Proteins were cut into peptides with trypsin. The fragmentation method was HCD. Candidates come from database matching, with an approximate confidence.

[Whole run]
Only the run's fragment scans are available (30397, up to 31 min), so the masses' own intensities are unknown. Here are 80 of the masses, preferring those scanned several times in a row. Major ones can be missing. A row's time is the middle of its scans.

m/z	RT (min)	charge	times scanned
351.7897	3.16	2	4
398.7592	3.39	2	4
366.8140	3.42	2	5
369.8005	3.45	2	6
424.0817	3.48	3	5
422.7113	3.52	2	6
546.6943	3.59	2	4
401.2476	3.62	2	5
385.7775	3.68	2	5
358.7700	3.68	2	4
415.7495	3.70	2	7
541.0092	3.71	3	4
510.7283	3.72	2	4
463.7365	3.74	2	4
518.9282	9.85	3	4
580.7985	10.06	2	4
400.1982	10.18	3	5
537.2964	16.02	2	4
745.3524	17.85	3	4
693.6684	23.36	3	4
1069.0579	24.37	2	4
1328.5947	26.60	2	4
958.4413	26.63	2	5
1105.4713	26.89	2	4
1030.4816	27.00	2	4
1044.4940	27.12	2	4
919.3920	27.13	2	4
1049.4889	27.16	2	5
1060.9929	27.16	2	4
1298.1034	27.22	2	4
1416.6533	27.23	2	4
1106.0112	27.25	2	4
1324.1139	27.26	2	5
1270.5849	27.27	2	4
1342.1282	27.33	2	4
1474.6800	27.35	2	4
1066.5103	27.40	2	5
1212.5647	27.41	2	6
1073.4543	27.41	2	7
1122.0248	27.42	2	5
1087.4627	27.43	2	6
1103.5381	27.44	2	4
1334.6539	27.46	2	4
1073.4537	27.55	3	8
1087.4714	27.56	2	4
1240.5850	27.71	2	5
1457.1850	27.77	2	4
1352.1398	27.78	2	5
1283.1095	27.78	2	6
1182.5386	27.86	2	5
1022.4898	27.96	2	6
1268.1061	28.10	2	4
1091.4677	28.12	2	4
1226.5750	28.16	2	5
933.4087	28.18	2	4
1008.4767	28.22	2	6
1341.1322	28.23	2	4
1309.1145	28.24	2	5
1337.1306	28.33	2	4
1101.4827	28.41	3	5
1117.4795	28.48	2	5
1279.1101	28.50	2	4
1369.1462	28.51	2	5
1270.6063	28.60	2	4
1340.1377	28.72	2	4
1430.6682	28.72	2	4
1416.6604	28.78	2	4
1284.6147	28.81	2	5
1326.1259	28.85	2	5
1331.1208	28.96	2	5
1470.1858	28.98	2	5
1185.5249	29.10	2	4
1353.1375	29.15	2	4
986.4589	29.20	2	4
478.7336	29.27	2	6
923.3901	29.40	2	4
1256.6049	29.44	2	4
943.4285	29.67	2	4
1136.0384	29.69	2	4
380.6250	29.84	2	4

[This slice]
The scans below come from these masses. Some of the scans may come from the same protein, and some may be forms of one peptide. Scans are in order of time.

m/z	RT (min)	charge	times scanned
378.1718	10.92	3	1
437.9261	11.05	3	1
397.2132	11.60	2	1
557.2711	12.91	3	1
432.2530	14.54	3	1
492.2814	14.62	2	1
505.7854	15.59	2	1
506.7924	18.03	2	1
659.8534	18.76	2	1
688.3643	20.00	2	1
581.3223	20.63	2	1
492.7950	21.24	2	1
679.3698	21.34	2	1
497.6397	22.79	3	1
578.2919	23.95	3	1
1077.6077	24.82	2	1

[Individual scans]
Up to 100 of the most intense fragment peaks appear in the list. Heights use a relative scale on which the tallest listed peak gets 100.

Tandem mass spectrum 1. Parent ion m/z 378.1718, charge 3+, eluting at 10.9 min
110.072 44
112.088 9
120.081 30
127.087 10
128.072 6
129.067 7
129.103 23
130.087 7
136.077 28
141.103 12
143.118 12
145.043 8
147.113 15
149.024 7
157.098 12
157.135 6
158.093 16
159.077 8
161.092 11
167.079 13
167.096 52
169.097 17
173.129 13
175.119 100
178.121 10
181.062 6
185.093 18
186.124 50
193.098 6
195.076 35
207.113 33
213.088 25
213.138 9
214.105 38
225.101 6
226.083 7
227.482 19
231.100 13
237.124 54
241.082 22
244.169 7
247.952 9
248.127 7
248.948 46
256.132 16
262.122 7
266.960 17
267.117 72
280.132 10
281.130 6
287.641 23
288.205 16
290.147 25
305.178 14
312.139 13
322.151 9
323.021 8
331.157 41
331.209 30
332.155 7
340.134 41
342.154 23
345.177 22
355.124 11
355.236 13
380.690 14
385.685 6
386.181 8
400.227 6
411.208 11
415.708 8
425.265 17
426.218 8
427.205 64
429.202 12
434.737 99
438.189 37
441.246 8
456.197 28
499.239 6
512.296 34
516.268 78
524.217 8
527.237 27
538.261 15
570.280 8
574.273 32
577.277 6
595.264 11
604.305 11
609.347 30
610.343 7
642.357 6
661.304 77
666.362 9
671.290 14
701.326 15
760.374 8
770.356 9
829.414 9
Suggested sequence: EENVSFHDR
Certainty: 99%
Not ruled out: n/a
Peak labels: 175.12 -> y1, 661.30 -> y5, 427.21 -> y3, 110.07 -> imm H, 331.16 -> y5^2, 214.11 -> y3^2, 574.27 -> y4, 120.08 -> imm F, 290.15 -> y2, 287.64 -> y4^2, 241.08 -> b2-18, 158.09 -> y1-17, 380.69 -> y6^2, 231.10 -> a2, 429.20 -> y7-17^2, 355.12 -> b3-18, 322.15 -> y5-18^2, 112.09 -> imm R-17, 760.37 -> y6

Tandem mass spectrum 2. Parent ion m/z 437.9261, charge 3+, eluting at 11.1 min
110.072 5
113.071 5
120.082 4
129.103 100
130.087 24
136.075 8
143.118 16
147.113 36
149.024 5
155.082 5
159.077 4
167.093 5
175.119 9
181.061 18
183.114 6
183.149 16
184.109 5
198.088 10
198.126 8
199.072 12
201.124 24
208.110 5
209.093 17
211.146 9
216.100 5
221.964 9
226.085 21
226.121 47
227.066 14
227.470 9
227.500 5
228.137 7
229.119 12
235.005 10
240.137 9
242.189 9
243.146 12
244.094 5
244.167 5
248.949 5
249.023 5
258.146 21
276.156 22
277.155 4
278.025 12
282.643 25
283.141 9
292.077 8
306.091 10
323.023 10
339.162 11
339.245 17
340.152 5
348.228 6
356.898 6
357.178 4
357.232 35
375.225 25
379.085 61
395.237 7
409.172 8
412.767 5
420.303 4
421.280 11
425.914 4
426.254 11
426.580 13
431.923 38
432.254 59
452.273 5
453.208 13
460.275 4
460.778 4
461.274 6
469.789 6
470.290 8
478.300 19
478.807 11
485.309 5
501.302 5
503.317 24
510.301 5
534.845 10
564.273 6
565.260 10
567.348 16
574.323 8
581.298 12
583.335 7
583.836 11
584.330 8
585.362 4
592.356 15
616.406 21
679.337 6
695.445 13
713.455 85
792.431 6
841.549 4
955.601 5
Suggested sequence: QDLNKPLKVEK
Certainty: 99%
Not ruled out: n/a
Peak labels: 129.10 -> y1-18, 713.46 -> y6, 432.25 -> parent-17^3, 431.92 -> parent-18^3, 147.11 -> y1, 357.23 -> y6^2, 375.23 -> y3, 201.12 -> DL-28 internal, 130.09 -> y1-17, 503.32 -> y4, 276.16 -> y2, 258.15 -> y2-18, 226.09 -> b2-18, 616.41 -> y5, 478.30 -> y8^2, 567.35 -> PLKVE internal, 183.15 -> PL-28 internal, 592.36 -> y10^2, 227.07 -> b2-17, 453.21 -> b4-18, 695.45 -> y6-18, 243.15 -> NK internal, 229.12 -> DL internal, 421.28 -> y7^2, 534.85 -> y9^2, 242.19 -> LK internal, 211.15 -> PL internal, 574.32 -> b10-18^2, 228.14 -> LN internal, 583.34 -> b10^2, 792.43 -> b7-17, 469.79 -> y8-17^2, 679.34 -> b6-17, 348.23 -> y6-18^2, 356.90 -> y9^3, 485.31 -> y4-18, 244.09 -> b2, 510.30 -> b9-17^2, 955.60 -> y8, 216.10 -> a2, 340.15 -> b3-17, 412.77 -> y7-17^2, 460.78 -> b8-18^2 iso1, 841.55 -> y7, 357.18 -> b3, 460.28 -> b8-18^2

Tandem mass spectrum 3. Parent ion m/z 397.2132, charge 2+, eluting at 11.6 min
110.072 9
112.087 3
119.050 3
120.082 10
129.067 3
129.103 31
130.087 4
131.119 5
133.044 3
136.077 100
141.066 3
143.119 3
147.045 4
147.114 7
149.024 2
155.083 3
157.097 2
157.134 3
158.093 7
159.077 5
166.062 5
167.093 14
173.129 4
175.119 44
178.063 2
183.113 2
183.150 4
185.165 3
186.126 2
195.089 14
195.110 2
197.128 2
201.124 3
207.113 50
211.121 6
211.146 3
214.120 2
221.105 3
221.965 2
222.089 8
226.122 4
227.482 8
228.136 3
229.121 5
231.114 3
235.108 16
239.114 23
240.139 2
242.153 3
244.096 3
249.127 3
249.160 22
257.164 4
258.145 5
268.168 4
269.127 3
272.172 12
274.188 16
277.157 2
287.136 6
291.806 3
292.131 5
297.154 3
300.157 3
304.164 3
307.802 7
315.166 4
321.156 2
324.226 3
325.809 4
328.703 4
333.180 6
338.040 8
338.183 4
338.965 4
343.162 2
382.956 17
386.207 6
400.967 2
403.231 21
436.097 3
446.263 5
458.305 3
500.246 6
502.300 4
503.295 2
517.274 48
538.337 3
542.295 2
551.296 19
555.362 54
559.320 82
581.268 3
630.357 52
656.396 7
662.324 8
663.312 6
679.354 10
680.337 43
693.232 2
Suggested sequence: YAGVVER
Certainty: 99%
Not ruled out: n/a
Peak labels: 136.08 -> imm Y, 559.32 -> y5, 630.36 -> y6, 207.11 -> a2, 175.12 -> y1, 403.23 -> y3, 235.11 -> b2, 158.09 -> y1-17, 386.21 -> y3-17, 287.14 -> y2-17, 292.13 -> b3, 502.30 -> y4, 304.16 -> y2, 112.09 -> imm R-17, 228.14 -> AGV internal, 542.30 -> y5-17

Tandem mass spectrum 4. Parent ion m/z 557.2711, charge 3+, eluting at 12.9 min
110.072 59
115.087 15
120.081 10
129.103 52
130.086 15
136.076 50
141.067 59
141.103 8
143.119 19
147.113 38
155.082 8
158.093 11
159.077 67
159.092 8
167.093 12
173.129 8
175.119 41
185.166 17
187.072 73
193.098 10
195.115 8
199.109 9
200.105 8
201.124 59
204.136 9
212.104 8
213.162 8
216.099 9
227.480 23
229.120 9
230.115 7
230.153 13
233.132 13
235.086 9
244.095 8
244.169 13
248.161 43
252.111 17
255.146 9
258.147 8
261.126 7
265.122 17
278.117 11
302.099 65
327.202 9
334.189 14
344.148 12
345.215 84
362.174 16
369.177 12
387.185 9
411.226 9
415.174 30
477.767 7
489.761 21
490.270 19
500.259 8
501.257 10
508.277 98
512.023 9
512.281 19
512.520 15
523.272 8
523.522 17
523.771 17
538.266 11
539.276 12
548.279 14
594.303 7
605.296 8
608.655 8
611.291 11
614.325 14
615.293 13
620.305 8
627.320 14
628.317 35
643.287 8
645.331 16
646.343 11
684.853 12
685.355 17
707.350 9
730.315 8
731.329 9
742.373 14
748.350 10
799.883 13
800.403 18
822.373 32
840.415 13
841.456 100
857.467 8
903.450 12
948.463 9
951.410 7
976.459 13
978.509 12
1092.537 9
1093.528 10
Suggested sequence: ADDIYNHPVHPYTK
Certainty: 99%
Not ruled out: n/a
Peak labels: 841.46 -> y7, 508.28 -> y4, 187.07 -> b2, 159.08 -> a2, 302.10 -> b3, 201.12 -> DI-28 internal, 110.07 -> imm H, 129.10 -> y1-18, 136.08 -> imm Y, 248.16 -> y2, 147.11 -> y1, 628.32 -> y10^2, 415.17 -> b7^2, 489.76 -> y8^2, 490.27 -> y4-18, 252.11 -> NH internal, 685.36 -> y11^2 iso1, 645.33 -> y5, 362.17 -> PYT internal, 130.09 -> y1-17, 742.37 -> y12^2, 627.32 -> y5-18, 334.19 -> HPV internal, 230.15 -> y2-18, 799.88 -> y13^2, 684.85 -> y11^2, 344.15 -> DDI internal, 978.51 -> y8, 538.27 -> y9-17^2, 411.23 -> y3, 229.12 -> DI internal, 594.30 -> PVHPY internal, 261.13 -> PY internal

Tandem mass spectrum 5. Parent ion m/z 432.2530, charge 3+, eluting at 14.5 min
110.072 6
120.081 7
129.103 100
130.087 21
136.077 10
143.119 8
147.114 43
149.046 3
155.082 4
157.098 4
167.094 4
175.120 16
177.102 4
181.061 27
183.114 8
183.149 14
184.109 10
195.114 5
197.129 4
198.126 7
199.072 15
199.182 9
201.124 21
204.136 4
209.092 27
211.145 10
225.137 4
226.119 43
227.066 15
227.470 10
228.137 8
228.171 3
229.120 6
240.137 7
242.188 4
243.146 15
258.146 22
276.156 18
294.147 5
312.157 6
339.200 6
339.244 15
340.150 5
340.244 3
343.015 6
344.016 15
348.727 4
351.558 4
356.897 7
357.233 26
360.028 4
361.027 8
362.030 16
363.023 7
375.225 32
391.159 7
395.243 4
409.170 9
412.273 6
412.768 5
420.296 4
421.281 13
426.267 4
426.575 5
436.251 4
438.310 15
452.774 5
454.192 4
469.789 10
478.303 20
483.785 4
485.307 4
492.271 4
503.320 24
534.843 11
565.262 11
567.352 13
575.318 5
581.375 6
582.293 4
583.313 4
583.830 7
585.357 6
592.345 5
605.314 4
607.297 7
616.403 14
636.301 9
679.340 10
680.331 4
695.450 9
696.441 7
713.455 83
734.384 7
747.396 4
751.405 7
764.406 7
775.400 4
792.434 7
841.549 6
Against scan 2, this peptide measures about 17.02 Da lighter. Recurring here: scan 2's y5, y6, y6^2, y7, y7^2, y8^2, y9^2 and y9^3. Moved by the same mass: that scan's b3 to 340.15.
Suggested sequence: (pyro)-QDLNKPLKVEK
Certainty: 99%
Not ruled out: n/a
Peak labels: 129.10 -> y1-18, 713.46 -> y6, 147.11 -> y1, 375.23 -> y3, 357.23 -> y6^2, 503.32 -> y4, 258.15 -> y2-18, 130.09 -> y1-17, 201.12 -> DL-28 internal, 478.30 -> y8^2, 276.16 -> y2, 243.15 -> NK internal, 227.07 -> b2, 199.07 -> a2, 438.31 -> PLKV internal, 183.15 -> PL-28 internal, 616.40 -> y5, 421.28 -> y7^2, 567.35 -> PLKVE internal, 565.26 -> b5-17, 534.84 -> y9^2, 469.79 -> y8-17^2, 679.34 -> b6, 211.15 -> PL internal, 695.45 -> y6-18, 228.14 -> LN internal, 696.44 -> y6-17, 792.43 -> b7, 356.90 -> y9^3, 229.12 -> DL internal, 312.16 -> a3, 841.55 -> y7, 412.27 -> y7-18^2, 412.77 -> y7-17^2, 426.58 -> parent-17^3, 340.15 -> b3, 242.19 -> LK internal, 395.24 -> y10^3, 775.40 -> b7-17, 485.31 -> y4-18, 582.29 -> b5, 454.19 -> b4, 228.17 -> KV internal

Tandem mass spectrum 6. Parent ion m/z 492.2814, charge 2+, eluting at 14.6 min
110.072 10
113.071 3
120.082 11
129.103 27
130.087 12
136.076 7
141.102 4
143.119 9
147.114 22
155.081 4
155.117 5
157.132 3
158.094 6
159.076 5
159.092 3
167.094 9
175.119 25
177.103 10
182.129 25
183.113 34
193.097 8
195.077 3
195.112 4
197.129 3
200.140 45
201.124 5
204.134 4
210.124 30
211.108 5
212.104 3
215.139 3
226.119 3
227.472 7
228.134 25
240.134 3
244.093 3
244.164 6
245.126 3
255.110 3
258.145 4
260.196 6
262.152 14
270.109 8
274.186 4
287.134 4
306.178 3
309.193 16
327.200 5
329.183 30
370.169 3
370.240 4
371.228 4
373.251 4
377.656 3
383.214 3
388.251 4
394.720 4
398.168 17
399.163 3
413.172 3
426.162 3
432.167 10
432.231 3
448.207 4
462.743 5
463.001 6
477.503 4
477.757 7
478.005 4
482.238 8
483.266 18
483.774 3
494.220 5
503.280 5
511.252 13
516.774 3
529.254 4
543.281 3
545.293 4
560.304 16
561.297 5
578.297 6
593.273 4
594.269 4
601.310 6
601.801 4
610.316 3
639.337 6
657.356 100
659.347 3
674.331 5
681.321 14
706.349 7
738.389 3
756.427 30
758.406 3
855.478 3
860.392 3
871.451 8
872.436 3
Suggested sequence: QVVPGDQLK
Certainty: 99%
Not ruled out: n/a
Peak labels: 657.36 -> y6, 200.14 -> a2, 756.43 -> y7, 329.18 -> y6^2, 210.12 -> b2-18, 129.10 -> y1-18, 228.13 -> b2, 147.11 -> y1, 483.27 -> parent-18^2, 398.17 -> PGDQ internal, 309.19 -> b3-18, 560.30 -> y5, 511.25 -> PGDQL internal, 130.09 -> y1-17, 270.11 -> PGD internal, 706.35 -> b7-18, 578.30 -> b6-18, 639.34 -> y6-18, 260.20 -> y2, 211.11 -> b2-17, 503.28 -> y4, 327.20 -> b3, 388.25 -> y3, 371.23 -> y3-17, 155.08 -> PG internal, 483.77 -> parent-17^2, 197.13 -> VP internal, 543.28 -> y5-17, 244.09 -> DQ internal, 855.48 -> y8

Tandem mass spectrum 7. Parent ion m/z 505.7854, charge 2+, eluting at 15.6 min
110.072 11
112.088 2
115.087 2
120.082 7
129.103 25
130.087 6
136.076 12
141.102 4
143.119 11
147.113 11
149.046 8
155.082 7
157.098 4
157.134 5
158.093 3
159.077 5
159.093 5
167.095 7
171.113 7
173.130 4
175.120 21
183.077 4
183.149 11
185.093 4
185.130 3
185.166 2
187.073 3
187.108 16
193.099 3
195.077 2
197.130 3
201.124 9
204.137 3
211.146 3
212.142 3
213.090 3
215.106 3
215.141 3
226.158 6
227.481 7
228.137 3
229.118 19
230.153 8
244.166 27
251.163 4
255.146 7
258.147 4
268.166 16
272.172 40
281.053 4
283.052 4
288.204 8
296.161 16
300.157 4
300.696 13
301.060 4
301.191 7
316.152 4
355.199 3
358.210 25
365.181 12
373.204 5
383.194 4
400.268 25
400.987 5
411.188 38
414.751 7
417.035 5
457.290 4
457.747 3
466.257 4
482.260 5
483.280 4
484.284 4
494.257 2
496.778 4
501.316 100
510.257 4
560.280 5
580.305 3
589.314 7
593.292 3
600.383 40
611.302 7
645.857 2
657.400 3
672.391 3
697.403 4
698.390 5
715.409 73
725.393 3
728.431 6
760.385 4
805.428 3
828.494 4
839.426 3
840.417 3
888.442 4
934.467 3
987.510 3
Suggested sequence: (pyro)-QAIDVTKPR
Certainty: 99%
Not ruled out: n/a
Peak labels: 501.32 -> y4, 715.41 -> y6, 272.17 -> y2, 600.38 -> y5, 411.19 -> b4, 400.27 -> y3, 358.21 -> y6^2, 175.12 -> y1, 229.12 -> ID internal, 268.17 -> a3, 296.16 -> b3, 300.70 -> y5^2, 201.12 -> VT internal, 611.30 -> b6, 155.08 -> a2, 255.15 -> y2-17, 414.75 -> y7^2, 698.39 -> y6-17, 482.26 -> a5, 157.13 -> AI-28 internal, 828.49 -> y7, 173.13 -> VT-28 internal, 300.16 -> AID internal, 484.28 -> y4-17, 251.16 -> y4^2, 697.40 -> y6-18, 316.15 -> DVT internal, 510.26 -> b5, 496.78 -> parent-18^2, 383.19 -> a4, 183.08 -> b2, 158.09 -> y1-17, 185.13 -> AI internal, 593.29 -> b6-18, 112.09 -> imm R-17

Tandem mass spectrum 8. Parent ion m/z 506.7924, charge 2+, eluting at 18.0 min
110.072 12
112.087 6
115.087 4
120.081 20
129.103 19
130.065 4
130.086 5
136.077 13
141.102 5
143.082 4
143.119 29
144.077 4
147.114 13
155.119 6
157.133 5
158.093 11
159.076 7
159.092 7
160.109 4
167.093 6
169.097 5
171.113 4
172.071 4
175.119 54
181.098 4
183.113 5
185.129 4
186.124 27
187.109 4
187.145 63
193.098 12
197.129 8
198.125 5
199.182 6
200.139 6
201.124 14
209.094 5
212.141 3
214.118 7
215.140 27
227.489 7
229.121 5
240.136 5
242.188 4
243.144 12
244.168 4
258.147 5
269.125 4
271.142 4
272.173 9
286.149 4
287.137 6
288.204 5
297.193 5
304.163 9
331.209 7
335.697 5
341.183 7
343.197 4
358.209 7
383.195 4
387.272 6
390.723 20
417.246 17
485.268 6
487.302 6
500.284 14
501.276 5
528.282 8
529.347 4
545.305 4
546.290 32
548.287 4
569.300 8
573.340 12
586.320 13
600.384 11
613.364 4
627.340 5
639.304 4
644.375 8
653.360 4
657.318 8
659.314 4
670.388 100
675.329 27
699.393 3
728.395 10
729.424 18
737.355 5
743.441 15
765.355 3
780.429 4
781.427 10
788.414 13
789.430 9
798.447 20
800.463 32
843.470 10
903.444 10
Suggested sequence: TLQPGEVLR
Certainty: 99%
Not ruled out: n/a
Peak labels: 670.39 -> y6, 187.15 -> a2, 175.12 -> y1, 215.14 -> b2, 390.72 -> y7-18^2, 798.45 -> y7, 573.34 -> y5, 158.09 -> y1-17, 781.43 -> y7-17, 197.13 -> b2-18, 387.27 -> y3, 112.09 -> imm R-17, 288.20 -> y2, 335.70 -> y6^2, 780.43 -> y7-18, 343.20 -> b3, 383.20 -> PGEV internal, 653.36 -> y6-17

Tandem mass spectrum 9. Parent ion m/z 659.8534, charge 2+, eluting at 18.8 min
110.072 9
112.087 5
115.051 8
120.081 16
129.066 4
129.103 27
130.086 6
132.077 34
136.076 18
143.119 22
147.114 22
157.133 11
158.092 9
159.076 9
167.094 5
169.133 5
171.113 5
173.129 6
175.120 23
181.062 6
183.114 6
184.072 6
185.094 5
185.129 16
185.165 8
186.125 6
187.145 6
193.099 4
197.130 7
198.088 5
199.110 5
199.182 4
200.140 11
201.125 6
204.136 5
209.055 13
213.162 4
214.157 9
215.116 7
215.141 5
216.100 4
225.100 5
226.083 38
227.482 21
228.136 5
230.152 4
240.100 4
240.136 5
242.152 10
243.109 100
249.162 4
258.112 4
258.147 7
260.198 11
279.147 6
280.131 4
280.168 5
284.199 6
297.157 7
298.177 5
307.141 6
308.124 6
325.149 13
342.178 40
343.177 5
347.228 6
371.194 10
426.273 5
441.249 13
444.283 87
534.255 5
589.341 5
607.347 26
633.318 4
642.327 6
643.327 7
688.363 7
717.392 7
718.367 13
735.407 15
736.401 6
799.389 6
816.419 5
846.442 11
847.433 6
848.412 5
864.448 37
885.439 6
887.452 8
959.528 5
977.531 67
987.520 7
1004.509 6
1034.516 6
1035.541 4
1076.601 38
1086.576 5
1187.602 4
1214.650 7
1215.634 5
Suggested sequence: NQVLEQYPSLK
Certainty: 99%
Not ruled out: n/a
Peak labels: 243.11 -> b2, 444.28 -> y4, 977.53 -> y8, 342.18 -> b3, 226.08 -> b2-17, 1076.60 -> y9, 864.45 -> y7, 129.10 -> y1-18, 607.35 -> y5, 147.11 -> y1, 136.08 -> imm Y, 735.41 -> y6, 325.15 -> b3-17, 200.14 -> QV-28 internal, 846.44 -> y7-18, 260.20 -> y2, 371.19 -> LEQ internal, 185.17 -> VL-28 internal, 215.12 -> a2, 717.39 -> y6-18, 183.11 -> SL-18 internal, 130.09 -> y1-17, 201.13 -> SL internal, 173.13 -> SL-28 internal, 347.23 -> y3, 534.26 -> LEQY internal, 228.14 -> QV internal, 426.27 -> y4-18, 298.18 -> PSL internal, 225.10 -> b2-18, 185.09 -> PS internal, 280.17 -> PSL-18 internal, 959.53 -> y8-18, 589.34 -> y5-18, 213.16 -> VL internal

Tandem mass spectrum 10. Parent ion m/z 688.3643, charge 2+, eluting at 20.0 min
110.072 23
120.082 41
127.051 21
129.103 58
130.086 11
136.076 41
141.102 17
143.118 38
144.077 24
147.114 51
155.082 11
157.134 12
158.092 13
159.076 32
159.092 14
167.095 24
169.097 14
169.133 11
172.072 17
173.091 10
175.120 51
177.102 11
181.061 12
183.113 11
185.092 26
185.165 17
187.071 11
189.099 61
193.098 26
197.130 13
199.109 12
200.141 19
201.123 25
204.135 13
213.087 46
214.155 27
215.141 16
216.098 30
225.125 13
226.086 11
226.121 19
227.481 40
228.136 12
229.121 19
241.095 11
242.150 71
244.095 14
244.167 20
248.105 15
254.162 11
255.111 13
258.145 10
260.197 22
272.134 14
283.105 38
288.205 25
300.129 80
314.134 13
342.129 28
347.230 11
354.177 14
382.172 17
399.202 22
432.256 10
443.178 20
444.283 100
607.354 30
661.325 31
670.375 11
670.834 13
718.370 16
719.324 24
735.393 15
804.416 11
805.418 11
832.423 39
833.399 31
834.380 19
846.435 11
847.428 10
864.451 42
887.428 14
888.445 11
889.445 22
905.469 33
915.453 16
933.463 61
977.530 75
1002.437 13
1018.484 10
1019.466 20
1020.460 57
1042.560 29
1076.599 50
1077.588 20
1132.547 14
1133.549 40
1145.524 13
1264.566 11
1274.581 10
Relative to scan 9, the neutral mass is about 57.02 Da heavier. The peaks in common include scan 9's y2, y3, y4, y5, y6, y7, y8 and y9. Moved by the same mass: that scan's b2 to 300.13, b3 to 399.20.
Suggested sequence: (cam)-NQVLEQYPSLK
Certainty: 85%
Not ruled out: another sequence or form (15%)
Peak labels: 444.28 -> y4, 300.13 -> b2, 977.53 -> y8, 129.10 -> y1-18, 147.11 -> y1, 1076.60 -> y9, 864.45 -> y7, 136.08 -> imm Y, 283.11 -> b2-17, 607.35 -> y5, 144.08 -> a1, 399.20 -> b3, 260.20 -> y2, 382.17 -> b3-17, 172.07 -> b1, 718.37 -> y6-17, 735.39 -> y6, 272.13 -> a2, 846.44 -> y7-18, 347.23 -> y3, 130.09 -> y1-17, 847.43 -> y7-17

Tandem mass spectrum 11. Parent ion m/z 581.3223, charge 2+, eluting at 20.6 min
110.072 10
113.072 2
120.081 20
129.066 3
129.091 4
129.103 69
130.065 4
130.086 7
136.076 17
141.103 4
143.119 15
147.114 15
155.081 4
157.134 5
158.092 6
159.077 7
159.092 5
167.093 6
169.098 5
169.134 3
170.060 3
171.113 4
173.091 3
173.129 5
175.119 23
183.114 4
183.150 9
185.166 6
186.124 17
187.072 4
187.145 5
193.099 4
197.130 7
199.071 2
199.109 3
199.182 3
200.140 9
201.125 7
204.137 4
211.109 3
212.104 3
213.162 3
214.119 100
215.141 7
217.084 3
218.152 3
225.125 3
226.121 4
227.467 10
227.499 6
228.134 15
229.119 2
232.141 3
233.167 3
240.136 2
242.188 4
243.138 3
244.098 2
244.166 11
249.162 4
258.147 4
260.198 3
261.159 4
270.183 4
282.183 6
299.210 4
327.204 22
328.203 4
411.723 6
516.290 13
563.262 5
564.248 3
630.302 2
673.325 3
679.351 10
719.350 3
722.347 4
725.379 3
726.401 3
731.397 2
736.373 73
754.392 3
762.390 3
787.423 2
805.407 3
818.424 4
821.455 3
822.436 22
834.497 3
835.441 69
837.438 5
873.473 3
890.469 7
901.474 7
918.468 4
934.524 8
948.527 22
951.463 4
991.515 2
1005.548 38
Suggested sequence: (cam)-VGIVGYGNLGR
Certainty: 85%
Not ruled out: another sequence or form (15%)
Peak labels: 214.12 -> b2, 736.37 -> y7, 129.10 -> a1, 835.44 -> y8, 1005.55 -> y10, 175.12 -> y1, 948.53 -> y9, 327.20 -> b3, 186.12 -> a2, 136.08 -> imm Y, 228.13 -> NL internal, 143.12 -> GI-28 internal, 516.29 -> y5, 679.35 -> y6, 200.14 -> NL-28 internal, 185.17 -> IV-28 internal, 158.09 -> y1-17, 270.18 -> GIV internal, 171.11 -> GI internal, 818.42 -> y8-17, 328.20 -> y3-17, 299.21 -> a3, 719.35 -> y7-17, 232.14 -> y2, 213.16 -> IV internal

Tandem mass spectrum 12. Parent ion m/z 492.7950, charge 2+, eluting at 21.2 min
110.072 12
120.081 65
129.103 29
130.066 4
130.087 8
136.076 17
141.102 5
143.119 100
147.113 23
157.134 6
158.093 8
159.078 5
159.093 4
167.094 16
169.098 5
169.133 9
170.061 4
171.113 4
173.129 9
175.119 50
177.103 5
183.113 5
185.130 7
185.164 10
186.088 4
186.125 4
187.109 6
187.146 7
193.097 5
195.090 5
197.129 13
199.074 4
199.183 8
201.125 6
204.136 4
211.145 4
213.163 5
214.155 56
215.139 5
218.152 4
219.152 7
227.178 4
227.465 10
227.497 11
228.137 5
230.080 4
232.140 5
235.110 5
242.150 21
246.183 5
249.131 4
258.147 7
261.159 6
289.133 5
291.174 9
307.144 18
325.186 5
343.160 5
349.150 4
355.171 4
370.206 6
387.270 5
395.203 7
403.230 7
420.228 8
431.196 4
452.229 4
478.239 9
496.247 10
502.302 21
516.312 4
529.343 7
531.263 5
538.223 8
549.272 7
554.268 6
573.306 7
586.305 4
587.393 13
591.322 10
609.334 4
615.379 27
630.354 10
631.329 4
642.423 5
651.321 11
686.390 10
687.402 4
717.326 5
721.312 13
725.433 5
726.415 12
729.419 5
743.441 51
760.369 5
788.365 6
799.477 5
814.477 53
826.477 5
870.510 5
Suggested sequence: (cam)-LAQLVLDR
Certainty: 85%
Not ruled out: another sequence or form (15%)
Peak labels: 143.12 -> a1, 214.16 -> a2, 814.48 -> y7, 743.44 -> y6, 175.12 -> y1, 615.38 -> y5, 502.30 -> y4, 242.15 -> b2, 726.42 -> y6-17, 158.09 -> y1-17, 403.23 -> y3, 370.21 -> b3, 725.43 -> y6-18, 171.11 -> b1

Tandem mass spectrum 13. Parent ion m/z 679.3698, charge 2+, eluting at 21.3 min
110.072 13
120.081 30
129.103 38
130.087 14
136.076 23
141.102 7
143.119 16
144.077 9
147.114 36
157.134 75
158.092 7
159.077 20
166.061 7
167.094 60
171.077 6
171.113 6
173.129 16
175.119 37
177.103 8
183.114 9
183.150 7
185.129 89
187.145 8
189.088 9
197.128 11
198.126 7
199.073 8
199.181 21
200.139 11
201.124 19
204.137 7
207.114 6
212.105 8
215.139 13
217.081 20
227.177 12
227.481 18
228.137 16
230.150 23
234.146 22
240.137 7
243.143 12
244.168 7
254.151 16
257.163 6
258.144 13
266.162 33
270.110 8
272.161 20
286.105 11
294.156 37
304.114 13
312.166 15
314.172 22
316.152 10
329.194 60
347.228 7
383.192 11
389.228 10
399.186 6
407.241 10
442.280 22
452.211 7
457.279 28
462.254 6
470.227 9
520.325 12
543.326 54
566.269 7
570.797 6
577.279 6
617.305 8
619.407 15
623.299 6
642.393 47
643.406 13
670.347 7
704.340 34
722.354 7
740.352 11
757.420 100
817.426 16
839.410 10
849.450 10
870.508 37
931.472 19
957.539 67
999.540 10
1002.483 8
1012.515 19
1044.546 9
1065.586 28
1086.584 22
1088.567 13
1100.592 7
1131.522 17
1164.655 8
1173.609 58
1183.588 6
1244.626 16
Suggested sequence: LASESIDVTLPGR
Certainty: 99%
Not ruled out: n/a
Peak labels: 757.42 -> y7, 185.13 -> b2, 157.13 -> a2, 957.54 -> y9, 329.19 -> y3, 1173.61 -> y11, 543.33 -> y5, 642.39 -> y6, 870.51 -> y8, 175.12 -> y1, 442.28 -> y4, 1086.58 -> y10, 217.08 -> SE internal, 159.08 -> AS internal, 272.16 -> b3, 201.12 -> SI internal, 173.13 -> SI-28 internal, 254.15 -> b3-18, 312.17 -> y3-17, 304.11 -> SES internal, 215.14 -> TL internal, 286.11 -> SES-18 internal, 197.13 -> TL-18 internal, 383.19 -> b4-18, 316.15 -> SID internal, 189.09 -> SE-28 internal, 470.23 -> b5-18, 183.11 -> SI-18 internal, 199.07 -> SE-18 internal, 187.15 -> TL-28 internal, 158.09 -> y1-17, 244.17 -> a3

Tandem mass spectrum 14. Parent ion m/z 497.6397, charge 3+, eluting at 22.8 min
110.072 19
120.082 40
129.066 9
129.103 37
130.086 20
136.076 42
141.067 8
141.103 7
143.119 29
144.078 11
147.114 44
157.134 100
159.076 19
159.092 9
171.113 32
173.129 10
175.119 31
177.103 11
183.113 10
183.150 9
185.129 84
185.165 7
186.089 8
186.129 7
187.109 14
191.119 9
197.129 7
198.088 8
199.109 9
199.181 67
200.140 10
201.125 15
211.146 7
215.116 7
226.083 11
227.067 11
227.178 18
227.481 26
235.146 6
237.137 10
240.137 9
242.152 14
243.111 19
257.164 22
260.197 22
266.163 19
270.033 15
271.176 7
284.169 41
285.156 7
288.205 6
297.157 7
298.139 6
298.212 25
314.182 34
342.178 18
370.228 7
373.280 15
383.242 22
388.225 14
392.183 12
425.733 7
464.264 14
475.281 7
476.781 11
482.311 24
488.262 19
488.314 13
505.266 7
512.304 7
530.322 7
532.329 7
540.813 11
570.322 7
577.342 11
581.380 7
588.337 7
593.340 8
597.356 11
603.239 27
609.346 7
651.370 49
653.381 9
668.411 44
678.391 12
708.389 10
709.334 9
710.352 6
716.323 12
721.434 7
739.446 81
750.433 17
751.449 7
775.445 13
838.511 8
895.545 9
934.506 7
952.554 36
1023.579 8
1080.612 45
Suggested sequence: ALIIGAGGVASVVVHK
Certainty: 99%
Not ruled out: n/a
Peak labels: 157.13 -> a2, 185.13 -> b2, 739.45 -> y7, 199.18 -> LI-28 internal, 1080.61 -> y12, 147.11 -> y1, 668.41 -> y6, 284.17 -> y2, 129.10 -> y1-18, 952.55 -> y10, 171.11 -> IG internal, 143.12 -> IG-28 internal, 298.21 -> b3, 482.31 -> y4, 383.24 -> y3, 130.09 -> y1-17, 110.07 -> imm H, 243.11 -> GAGG internal, 159.08 -> AS internal, 266.16 -> y2-18, 227.18 -> LI internal, 187.11 -> SV internal, 242.15 -> IGA internal, 540.81 -> y12^2, 597.36 -> y13^2, 476.78 -> y10^2, 237.14 -> VH internal, 129.07 -> GA internal, 895.55 -> y9, 1023.58 -> y11, 186.09 -> GAG internal, 838.51 -> y8, 141.07 -> AS-18 internal, 370.23 -> y7^2, 512.30 -> y11^2, 285.16 -> AGGV internal, 581.38 -> y5, 721.43 -> y7-18

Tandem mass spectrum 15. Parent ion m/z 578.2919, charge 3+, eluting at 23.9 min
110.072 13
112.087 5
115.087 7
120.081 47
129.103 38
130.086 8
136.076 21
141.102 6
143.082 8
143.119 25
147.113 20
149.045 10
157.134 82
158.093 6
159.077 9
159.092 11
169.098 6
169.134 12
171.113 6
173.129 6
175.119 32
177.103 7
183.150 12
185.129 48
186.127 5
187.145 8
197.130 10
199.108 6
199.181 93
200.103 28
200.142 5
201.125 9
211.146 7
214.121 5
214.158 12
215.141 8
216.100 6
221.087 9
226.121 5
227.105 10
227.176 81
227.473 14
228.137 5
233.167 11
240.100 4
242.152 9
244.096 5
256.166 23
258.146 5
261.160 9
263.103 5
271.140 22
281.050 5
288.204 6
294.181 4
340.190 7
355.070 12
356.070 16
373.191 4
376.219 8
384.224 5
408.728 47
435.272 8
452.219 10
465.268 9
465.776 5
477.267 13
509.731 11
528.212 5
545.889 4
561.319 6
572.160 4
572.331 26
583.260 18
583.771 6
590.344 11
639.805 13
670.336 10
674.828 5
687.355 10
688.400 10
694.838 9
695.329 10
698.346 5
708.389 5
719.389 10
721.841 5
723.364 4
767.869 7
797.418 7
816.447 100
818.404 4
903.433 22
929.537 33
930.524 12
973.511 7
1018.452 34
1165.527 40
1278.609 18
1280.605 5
Suggested sequence: ALAAQLFDSEDHFIR
Certainty: 99%
Not ruled out: n/a
Peak labels: 157.13 -> a2, 185.13 -> b2, 120.08 -> imm F, 1165.53 -> y9, 1018.45 -> y8, 175.12 -> y1, 572.33 -> y4, 256.17 -> b3, 271.14 -> AAQ internal, 903.43 -> y7, 583.26 -> y9^2, 1278.61 -> y10, 110.07 -> imm H, 639.81 -> y10^2, 509.73 -> y8^2, 670.34 -> y5-17, 687.36 -> y5, 695.33 -> y11-17^2, 452.22 -> y7^2, 694.84 -> y11-18^2, 435.27 -> y3, 288.20 -> y2, 158.09 -> y1-17, 1280.61 -> b12-18, 384.22 -> LAAQ internal, 112.09 -> imm R-17

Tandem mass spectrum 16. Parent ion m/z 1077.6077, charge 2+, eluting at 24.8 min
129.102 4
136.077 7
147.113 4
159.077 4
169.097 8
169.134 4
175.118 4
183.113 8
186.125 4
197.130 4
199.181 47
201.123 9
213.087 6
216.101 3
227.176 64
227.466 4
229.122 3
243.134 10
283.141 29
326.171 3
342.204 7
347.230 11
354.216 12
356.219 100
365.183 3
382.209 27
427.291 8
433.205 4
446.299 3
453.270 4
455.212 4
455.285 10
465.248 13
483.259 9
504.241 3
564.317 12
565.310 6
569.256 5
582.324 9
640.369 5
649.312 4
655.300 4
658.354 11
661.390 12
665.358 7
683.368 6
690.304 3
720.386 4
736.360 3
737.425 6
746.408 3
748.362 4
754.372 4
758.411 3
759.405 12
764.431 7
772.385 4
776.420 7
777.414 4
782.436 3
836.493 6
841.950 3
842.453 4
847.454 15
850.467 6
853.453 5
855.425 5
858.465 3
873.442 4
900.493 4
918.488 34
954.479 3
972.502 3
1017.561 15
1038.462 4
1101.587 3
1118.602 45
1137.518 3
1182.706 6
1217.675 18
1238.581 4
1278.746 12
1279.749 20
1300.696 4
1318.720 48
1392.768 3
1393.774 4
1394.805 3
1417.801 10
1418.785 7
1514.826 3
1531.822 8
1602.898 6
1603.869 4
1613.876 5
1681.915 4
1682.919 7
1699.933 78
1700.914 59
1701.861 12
Suggested sequence: IIEVPANVTVTVAADNTVTVK
Certainty: 99%
Not ruled out: n/a
Peak labels: 356.22 -> b3, 1699.93 -> y17, 227.18 -> b2, 1318.72 -> y13, 199.18 -> a2, 1118.60 -> y11, 918.49 -> y9, 283.14 -> PAN internal, 382.21 -> VPAN internal, 1217.68 -> y12, 847.45 -> y8, 1017.56 -> y10, 661.39 -> y6, 347.23 -> y3, 1417.80 -> y14, 455.29 -> b4, 243.13 -> IE internal, 582.32 -> PANVTV internal, 483.26 -> PANVT internal, 201.12 -> VT internal, 183.11 -> VT-18 internal, 427.29 -> a4, 1531.82 -> y15, 169.10 -> PA internal, 342.20 -> IEV internal, 776.42 -> y7, 1682.92 -> y17-17, 850.47 -> y17^2, 836.49 -> b8, 1602.90 -> y16, 737.43 -> b7, 147.11 -> y1, 129.10 -> y1-18, 720.39 -> b7-17, 842.45 -> y17-17^2 iso1, 1681.92 -> y17-18, 169.13 -> VP-28 internal, 197.13 -> VP internal, 1300.70 -> y13-18, 900.49 -> y9-18, 1101.59 -> y11-17, 758.41 -> y7-18, 841.95 -> y17-17^2, 446.30 -> y4, 1514.83 -> y15-17, 326.17 -> EVP internal

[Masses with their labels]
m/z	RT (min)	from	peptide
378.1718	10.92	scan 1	EENVSFHDR
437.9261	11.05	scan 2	QDLNKPLKVEK
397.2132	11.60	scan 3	YAGVVER
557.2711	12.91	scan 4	ADDIYNHPVHPYTK
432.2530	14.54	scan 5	(pyro)-QDLNKPLKVEK
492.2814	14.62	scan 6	QVVPGDQLK
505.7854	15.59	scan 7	(pyro)-QAIDVTKPR
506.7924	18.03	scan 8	TLQPGEVLR
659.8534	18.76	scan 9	NQVLEQYPSLK
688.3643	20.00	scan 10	(cam)-NQVLEQYPSLK
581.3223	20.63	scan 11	(cam)-VGIVGYGNLGR
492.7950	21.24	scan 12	(cam)-LAQLVLDR
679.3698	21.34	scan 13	LASESIDVTLPGR
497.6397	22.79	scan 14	ALIIGAGGVASVVVHK
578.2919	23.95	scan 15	ALAAQLFDSEDHFIR
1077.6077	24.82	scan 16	IIEVPANVTVTVAADNTVTVK